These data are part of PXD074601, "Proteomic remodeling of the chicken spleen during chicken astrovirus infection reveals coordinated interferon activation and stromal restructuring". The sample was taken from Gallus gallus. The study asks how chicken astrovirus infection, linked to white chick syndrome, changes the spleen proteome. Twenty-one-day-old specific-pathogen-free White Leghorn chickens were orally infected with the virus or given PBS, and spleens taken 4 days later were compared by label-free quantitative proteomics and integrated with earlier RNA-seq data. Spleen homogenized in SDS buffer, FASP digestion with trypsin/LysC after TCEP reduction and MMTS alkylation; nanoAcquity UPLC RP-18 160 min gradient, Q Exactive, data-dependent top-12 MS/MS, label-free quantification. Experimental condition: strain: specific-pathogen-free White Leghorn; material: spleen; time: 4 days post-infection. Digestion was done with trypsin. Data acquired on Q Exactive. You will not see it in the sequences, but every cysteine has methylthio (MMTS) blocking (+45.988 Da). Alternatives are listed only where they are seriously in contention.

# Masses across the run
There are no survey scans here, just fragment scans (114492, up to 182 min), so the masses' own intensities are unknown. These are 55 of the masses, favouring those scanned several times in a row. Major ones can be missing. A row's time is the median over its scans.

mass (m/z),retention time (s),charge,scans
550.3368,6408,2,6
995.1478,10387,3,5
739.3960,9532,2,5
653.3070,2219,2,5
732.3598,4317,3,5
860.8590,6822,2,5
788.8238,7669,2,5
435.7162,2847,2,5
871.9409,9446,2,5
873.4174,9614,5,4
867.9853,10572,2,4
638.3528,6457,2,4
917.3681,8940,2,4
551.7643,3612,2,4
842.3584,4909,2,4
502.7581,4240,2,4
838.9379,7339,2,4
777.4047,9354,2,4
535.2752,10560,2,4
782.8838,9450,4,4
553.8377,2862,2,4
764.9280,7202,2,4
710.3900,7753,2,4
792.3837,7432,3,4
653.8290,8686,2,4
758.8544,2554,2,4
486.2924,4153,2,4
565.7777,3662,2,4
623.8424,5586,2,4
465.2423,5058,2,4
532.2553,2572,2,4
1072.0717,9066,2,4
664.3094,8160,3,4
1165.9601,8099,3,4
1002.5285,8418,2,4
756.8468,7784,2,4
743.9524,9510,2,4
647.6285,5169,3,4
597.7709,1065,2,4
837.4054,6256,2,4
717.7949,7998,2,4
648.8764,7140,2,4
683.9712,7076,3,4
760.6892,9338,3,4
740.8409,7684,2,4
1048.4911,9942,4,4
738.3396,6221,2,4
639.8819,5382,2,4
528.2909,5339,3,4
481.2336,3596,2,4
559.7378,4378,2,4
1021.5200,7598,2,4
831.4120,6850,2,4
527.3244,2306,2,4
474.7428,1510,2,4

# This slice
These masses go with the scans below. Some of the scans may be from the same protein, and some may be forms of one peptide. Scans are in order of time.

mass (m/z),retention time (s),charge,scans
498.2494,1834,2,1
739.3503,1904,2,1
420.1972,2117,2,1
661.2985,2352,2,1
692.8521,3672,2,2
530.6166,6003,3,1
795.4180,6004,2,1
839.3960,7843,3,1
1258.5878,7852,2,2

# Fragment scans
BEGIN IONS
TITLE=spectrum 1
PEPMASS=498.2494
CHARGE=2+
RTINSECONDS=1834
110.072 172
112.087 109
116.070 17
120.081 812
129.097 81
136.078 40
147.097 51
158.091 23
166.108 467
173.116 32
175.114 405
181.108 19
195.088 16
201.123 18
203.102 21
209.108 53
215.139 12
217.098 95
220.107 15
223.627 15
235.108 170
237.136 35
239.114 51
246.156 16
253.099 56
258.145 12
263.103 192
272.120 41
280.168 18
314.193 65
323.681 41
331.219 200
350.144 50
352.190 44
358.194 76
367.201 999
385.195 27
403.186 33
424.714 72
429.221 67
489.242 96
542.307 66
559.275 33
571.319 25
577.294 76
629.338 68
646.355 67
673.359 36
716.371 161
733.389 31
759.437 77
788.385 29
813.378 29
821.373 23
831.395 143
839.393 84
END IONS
Suggested sequence: FDSSLDRR
Confidence in the match: very strong
Protein: peptidylprolyl isomerase (FKBP4, A0A3Q2U9P1)
Peak labels: 367.201 is y6^2+, 120.081 is imm(F), 331.219 is y2, 263.103 is b2, 235.108 is a2, 716.371 is y6-NH3, 831.395 is y7-NH3, 112.087 is imm(R-NH3), 489.242 is p-H2O^2+, 358.194 is y6-H2O^2+, 424.714 is y7^2+, 629.338 is y5-NH3, 646.355 is y5, 429.221 is y3-NH3, 542.307 is y4-NH3, 314.193 is y2-NH3, 323.681 is y5^2+, 733.389 is y6, 821.373 is b7, 158.091 is y1-NH3, 280.168 is y4^2+, 201.123 is SL internal

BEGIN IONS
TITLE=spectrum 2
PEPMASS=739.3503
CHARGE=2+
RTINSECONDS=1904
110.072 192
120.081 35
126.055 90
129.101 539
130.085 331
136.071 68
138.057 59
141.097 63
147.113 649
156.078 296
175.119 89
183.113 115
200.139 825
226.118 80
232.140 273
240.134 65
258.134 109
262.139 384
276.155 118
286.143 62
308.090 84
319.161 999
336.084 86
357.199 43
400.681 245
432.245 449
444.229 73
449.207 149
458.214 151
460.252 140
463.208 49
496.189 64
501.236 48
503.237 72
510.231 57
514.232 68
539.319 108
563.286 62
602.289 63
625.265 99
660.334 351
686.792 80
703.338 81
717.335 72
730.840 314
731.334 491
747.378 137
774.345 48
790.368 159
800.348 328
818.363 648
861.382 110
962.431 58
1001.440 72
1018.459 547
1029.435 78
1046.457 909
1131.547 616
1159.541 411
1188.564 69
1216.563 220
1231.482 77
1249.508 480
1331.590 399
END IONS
Suggested sequence: REGTGTESPMIGDK
Confidence in the match: very strong
Protein: peptidylprolyl isomerase (FKBP4, A0A3Q2U9P1)
Peak labels: 319.161 is y3, 1046.457 is b10, 147.113 is y1, 818.363 is b8, 1131.547 is a11, 1018.459 is a10, 129.101 is y1-H2O, 731.334 is b7, 432.245 is y4, 1159.541 is b11, 1331.590 is b13, 262.139 is y2, 660.334 is y6, 130.085 is y1-NH3, 800.348 is b8-H2O, 730.840 is p-NH3^2+, 400.681 is b8-H2O^2+, 1216.563 is b12, 790.368 is a8, 458.214 is b9^2+, 449.207 is b9-H2O^2+, 703.338 is a7, 1029.435 is b10-NH3, 1188.564 is a12, 514.232 is PMIGD internal, 602.289 is b6, 563.286 is y5

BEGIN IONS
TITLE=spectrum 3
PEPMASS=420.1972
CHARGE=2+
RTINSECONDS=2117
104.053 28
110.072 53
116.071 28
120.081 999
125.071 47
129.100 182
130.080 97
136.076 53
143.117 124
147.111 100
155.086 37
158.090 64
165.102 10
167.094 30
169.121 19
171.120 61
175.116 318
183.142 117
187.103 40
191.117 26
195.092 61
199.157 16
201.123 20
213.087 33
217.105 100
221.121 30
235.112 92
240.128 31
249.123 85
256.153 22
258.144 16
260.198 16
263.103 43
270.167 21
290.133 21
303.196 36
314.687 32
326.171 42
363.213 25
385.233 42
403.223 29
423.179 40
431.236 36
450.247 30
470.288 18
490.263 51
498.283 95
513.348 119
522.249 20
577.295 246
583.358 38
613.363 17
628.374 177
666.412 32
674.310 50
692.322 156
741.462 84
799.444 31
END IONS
Relative to scan 1, the neutral mass is about 156.10 Da lighter. Recurring here: scan 1's b2. Shifted by that mass: scan 1's y5 to 490.263 (y4 here), y6 to 577.295 (y5 here).
Suggested sequence: FDSSLDR
Confidence in the match: very strong
Protein: peptidylprolyl isomerase (FKBP4, A0A3Q2U9P1)
Peak labels: 120.081 is imm(F), 577.295 is y5, 692.322 is y6, 158.090 is y1-NH3, 490.263 is y4, 674.310 is y6-H2O, 263.103 is b2, 201.123 is SL internal

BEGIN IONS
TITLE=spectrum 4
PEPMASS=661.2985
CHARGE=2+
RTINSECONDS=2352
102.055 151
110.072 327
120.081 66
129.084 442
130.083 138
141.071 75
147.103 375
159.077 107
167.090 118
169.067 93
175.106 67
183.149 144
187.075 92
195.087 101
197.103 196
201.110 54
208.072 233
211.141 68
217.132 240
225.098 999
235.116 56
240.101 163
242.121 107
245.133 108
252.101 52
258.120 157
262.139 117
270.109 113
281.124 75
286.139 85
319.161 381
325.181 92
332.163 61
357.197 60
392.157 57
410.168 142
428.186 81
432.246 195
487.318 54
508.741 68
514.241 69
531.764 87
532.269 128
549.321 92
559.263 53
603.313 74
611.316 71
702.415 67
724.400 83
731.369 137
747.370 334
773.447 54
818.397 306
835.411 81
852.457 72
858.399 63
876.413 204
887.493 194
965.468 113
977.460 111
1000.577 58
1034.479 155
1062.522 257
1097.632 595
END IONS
Relative to scan 2, this peptide measures about 156.10 Da lighter. Recurring here: scan 2's y2, y3 and y4.
Suggested sequence: EGTGTESPMIGDK
Confidence in the match: very strong
Protein: peptidylprolyl isomerase (FKBP4, A0A3Q2U9P1)
Peak labels: 319.161 is y3, 747.370 is y7, 876.413 is y8, 432.246 is y4, 1034.479 is y10, 102.055 is a1, 262.139 is y2, 270.109 is b3-H2O, 977.460 is y9, 159.077 is a2, 286.139 is IGD internal, 508.741 is y10-H2O^2+, 858.399 is y8-H2O, 559.263 is y11-H2O^2+

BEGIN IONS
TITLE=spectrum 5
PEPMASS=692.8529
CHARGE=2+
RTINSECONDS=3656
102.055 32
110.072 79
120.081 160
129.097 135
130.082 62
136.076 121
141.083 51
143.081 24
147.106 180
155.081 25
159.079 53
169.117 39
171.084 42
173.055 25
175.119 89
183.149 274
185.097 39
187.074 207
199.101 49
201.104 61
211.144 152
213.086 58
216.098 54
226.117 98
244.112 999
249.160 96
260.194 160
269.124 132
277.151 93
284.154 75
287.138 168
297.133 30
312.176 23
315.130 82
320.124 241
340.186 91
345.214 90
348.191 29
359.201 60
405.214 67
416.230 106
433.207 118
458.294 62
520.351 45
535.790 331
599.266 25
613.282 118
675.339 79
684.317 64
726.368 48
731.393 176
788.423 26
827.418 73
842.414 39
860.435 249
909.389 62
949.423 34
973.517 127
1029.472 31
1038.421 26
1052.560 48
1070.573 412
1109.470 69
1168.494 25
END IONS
Suggested sequence: ADGAPLEGTDITPK
Confidence in the match: very strong
Protein: peptidylprolyl isomerase (FKBP4, A0A3Q2U9P1)
Peak labels: 1070.573 is y10, 535.790 is y10^2+, 860.435 is y8, 187.074 is b2, 731.393 is y7, 973.517 is y9, 613.282 is PLEGTD internal, 226.117 is GAP internal, 340.186 is PLE internal, 345.214 is y3, 315.130 is b4, 909.389 is b10-H2O, 458.294 is y4, 216.098 is a3, 1052.560 is y10-H2O, 102.055 is imm(E)

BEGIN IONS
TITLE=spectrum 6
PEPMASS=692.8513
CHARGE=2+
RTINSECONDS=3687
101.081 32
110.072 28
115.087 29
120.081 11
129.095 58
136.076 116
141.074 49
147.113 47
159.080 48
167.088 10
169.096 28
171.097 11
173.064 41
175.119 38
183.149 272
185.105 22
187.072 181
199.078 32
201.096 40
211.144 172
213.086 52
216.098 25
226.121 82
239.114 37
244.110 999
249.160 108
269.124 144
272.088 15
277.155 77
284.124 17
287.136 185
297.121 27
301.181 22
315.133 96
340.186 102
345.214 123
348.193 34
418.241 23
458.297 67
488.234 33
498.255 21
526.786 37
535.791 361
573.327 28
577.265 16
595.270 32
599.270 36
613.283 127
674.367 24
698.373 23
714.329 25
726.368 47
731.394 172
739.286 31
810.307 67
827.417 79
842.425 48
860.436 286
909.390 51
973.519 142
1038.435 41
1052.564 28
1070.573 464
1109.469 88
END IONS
The same precursor as scan 5. Recurring here: that scan's b4, y3, y4, y7, y8, y9, y10 and y10^2+.
Suggested sequence: ADGAPLEGTDITPK
Confidence in the match: very strong
Protein: peptidylprolyl isomerase (FKBP4, A0A3Q2U9P1)
Peak labels: 1070.573 is y10, 535.791 is y10^2+, 860.436 is y8, 287.136 is a4, 187.072 is b2, 731.394 is y7, 973.519 is y9, 613.283 is PLEGTD internal, 345.214 is y3, 340.186 is PLE internal, 315.133 is b4, 458.297 is y4, 909.390 is b10-H2O, 842.425 is y8-H2O, 147.113 is y1, 526.786 is y10-H2O^2+, 1052.564 is y10-H2O, 573.327 is y5, 297.121 is b4-H2O, 216.098 is a3, 674.367 is y6, 498.255 is PLEGT internal

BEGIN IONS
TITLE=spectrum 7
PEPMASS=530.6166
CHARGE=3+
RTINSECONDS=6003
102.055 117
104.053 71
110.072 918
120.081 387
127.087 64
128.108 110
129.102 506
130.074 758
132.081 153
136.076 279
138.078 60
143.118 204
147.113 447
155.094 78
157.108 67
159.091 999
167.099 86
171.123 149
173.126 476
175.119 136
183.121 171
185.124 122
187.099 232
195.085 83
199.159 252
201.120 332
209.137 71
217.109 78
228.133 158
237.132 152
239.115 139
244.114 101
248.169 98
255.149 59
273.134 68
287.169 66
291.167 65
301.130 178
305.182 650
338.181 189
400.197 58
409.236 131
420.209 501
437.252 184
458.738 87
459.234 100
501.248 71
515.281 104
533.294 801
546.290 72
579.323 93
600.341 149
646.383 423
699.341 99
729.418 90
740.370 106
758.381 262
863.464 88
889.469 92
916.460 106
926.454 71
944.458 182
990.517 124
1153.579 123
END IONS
Suggested sequence: VTVHYTGWLLDGTK
Confidence in the match: very strong
Protein: peptidylprolyl isomerase (FKBP4, A0A3Q2U9P1)
Peak labels: 159.091 is imm(W), 110.072 is imm(H), 533.294 is y5, 305.182 is y3, 129.102 is y1-H2O, 420.209 is y4, 173.126 is a2, 147.113 is y1, 646.383 is y6, 201.120 is b2, 136.076 is imm(Y), 758.381 is b7, 338.181 is TVH internal, 437.252 is b4, 944.458 is b8, 301.130 is HY internal, 237.132 is VH internal, 990.517 is y9, 1153.579 is y10, 740.370 is b7-H2O, 515.281 is y5-H2O, 889.469 is y8, 501.248 is TVHY internal, 926.454 is b8-H2O, 273.134 is HY-CO internal, 287.169 is y3-H2O, 400.197 is VHY internal

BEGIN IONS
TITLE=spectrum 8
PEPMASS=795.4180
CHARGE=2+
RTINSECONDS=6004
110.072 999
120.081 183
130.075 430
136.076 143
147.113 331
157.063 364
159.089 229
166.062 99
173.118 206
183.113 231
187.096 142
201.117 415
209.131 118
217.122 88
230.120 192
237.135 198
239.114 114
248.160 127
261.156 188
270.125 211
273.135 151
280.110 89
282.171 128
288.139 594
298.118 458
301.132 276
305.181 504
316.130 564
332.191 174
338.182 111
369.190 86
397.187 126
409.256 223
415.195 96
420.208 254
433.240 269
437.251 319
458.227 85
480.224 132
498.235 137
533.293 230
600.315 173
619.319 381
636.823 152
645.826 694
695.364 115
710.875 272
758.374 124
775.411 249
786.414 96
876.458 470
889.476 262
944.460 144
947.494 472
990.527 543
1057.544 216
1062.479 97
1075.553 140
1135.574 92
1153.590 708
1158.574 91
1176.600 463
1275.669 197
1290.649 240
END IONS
Same neutral mass as scan 7, in a different charge state and at about the same time. The peaks in common include scan 7's b8, y1, y3, y4, y5, y8, y9 and y10.
Suggested sequence: VTVHYTGWLLDGTK
Confidence in the match: very strong
Protein: peptidylprolyl isomerase (FKBP4, A0A3Q2U9P1)
Peak labels: 110.072 is imm(H), 1153.590 is y10, 645.826 is y11^2+, 990.527 is y9, 305.181 is y3, 147.113 is y1, 437.251 is b4, 301.132 is HY internal, 889.476 is y8, 420.208 is y4, 1290.649 is y11, 183.113 is b2-H2O, 533.293 is y5, 159.089 is imm(W), 409.256 is a4, 1057.544 is b9, 237.135 is VH internal, 600.315 is b5, 636.823 is y11-H2O^2+, 273.135 is HY-CO internal, 944.460 is b8, 136.076 is imm(Y), 248.160 is y2, 758.374 is b7, 695.364 is y12^2+, 338.182 is TVH internal, 786.414 is p-H2O^2+, 1135.574 is y10-H2O
Another precursor seems to contribute: EWVTQATGVWTANK, charge 2, m/z 795.90; its peaks: 261.156 is y2, 316.130 is b2, 332.191 is y3, 415.195 is b3, 433.240 is y4, 619.319 is y5, 775.411 is y7, 876.458 is y8, 947.494 is y9, 1075.553 is y10, 1176.600 is y11, 1275.669 is y12

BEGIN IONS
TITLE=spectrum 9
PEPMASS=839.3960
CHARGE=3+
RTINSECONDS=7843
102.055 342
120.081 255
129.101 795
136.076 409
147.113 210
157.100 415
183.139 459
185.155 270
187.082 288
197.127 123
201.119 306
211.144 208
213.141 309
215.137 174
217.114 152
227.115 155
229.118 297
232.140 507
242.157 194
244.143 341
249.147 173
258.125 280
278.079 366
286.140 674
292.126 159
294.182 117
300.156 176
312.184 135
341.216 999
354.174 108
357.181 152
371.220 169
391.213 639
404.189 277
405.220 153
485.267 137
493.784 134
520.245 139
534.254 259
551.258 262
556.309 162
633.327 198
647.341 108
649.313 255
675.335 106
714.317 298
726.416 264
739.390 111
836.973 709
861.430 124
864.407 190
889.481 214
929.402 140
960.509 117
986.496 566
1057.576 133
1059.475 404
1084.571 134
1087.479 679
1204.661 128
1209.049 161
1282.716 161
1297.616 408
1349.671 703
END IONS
Suggested sequence: VGEICQITCKPEYAYGLAGSPPK
Confidence in the match: very strong
Protein: peptidylprolyl isomerase (FKBP4, A0A3Q2U9P1)
Peak labels: 341.216 is y3, 129.101 is a2, 1349.671 is y13, 286.140 is b3, 136.076 is imm(Y), 1059.475 is y19^2+, 102.055 is imm(E), 726.416 is y8, 889.481 is y9, 147.113 is y1, 864.407 is y16^2+, 300.156 is GEI internal, 556.309 is y6, 1209.049 is y22^2+, 292.126 is AYG internal, 485.267 is y5, 960.509 is y10, 739.390 is y14^2+, 675.335 is y13^2+

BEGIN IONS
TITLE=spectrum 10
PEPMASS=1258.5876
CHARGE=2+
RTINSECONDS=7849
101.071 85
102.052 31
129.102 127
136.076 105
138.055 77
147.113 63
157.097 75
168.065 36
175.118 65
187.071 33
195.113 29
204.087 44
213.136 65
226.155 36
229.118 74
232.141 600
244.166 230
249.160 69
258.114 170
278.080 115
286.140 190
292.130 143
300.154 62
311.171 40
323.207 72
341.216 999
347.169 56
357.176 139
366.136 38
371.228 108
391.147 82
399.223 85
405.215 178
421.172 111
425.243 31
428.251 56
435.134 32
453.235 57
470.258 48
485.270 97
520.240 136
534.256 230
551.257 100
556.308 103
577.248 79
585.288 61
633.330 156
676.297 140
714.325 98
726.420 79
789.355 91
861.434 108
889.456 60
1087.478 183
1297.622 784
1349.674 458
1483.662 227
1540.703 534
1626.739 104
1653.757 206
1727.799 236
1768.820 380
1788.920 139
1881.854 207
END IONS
The same neutral mass as scan 9, in a different charge state and at about the same time. The peaks in common include scan 9's b3, y1, y3, y5, y6, y8 and y13.
Suggested sequence: VGEICQITCKPEYAYGLAGSPPK
Confidence in the match: very strong
Protein: peptidylprolyl isomerase (FKBP4, A0A3Q2U9P1)
Peak labels: 341.216 is y3, 1349.674 is y13, 1727.799 is y16, 244.166 is y2, 286.140 is b3, 405.215 is AYGL internal, 292.130 is AYG internal, 129.102 is a2, 371.228 is a4, 136.076 is imm(Y), 556.308 is y6, 485.270 is y5, 789.355 is b7, 101.071 is imm(Q), 399.223 is b4, 391.147 is ICQ internal, 726.420 is y8, 157.097 is b2, 323.207 is y3-H2O, 147.113 is y1, 300.154 is GEI internal, 428.251 is y4, 226.155 is y2-H2O

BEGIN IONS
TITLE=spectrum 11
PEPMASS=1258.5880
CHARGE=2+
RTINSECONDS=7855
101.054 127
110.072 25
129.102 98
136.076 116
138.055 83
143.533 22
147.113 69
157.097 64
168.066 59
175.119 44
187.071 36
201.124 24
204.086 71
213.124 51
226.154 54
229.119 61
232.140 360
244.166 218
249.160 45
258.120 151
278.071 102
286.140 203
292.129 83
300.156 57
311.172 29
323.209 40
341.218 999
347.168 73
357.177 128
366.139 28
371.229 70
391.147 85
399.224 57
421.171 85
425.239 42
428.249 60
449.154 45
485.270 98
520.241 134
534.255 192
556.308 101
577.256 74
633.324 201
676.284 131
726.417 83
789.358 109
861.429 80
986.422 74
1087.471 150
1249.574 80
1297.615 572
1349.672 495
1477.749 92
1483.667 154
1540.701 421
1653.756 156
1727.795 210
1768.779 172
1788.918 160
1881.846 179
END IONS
Same precursor as scan 10 and at about the same time. Shared peaks include scan 10's y1, y2, y3, y4, y5, y6, y8 and y13.
Suggested sequence: VGEICQITCKPEYAYGLAGSPPK
Confidence in the match: very strong
Protein: peptidylprolyl isomerase (FKBP4, A0A3Q2U9P1)
Peak labels: 341.218 is y3, 1349.672 is y13, 244.166 is y2, 286.140 is b3, 676.284 is b6, 136.076 is imm(Y), 789.358 is b7, 556.308 is y6, 129.102 is a2, 485.270 is y5, 391.147 is ICQ internal, 292.129 is AYG internal, 726.417 is y8, 1249.574 is p-H2O^2+, 371.229 is a4, 147.113 is y1, 157.097 is b2, 428.249 is y4, 300.156 is GEI internal, 399.224 is b4, 226.154 is y2-H2O, 449.154 is GEIC internal, 323.209 is y3-H2O, 187.071 is GE internal

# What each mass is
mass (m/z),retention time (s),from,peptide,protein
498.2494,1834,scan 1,FDSSLDRR,FKBP4
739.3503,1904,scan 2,REGTGTESPMIGDK,FKBP4
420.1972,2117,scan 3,FDSSLDR,FKBP4
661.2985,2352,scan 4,EGTGTESPMIGDK,FKBP4
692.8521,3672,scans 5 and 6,ADGAPLEGTDITPK,FKBP4
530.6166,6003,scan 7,VTVHYTGWLLDGTK,FKBP4
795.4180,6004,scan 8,VTVHYTGWLLDGTK,FKBP4
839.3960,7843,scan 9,VGEICQITCKPEYAYGLAGSPPK,FKBP4
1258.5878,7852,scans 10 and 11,VGEICQITCKPEYAYGLAGSPPK,FKBP4

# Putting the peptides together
- Scans 1, 2, 3, 4, 5, 6, 7, 8, 9, 10 and 11: 7 peptides of peptidylprolyl isomerase (FKBP4, A0A3Q2U9P1). These scans cover residues 8-21, 32-67 and 92-114 of its 464 residues.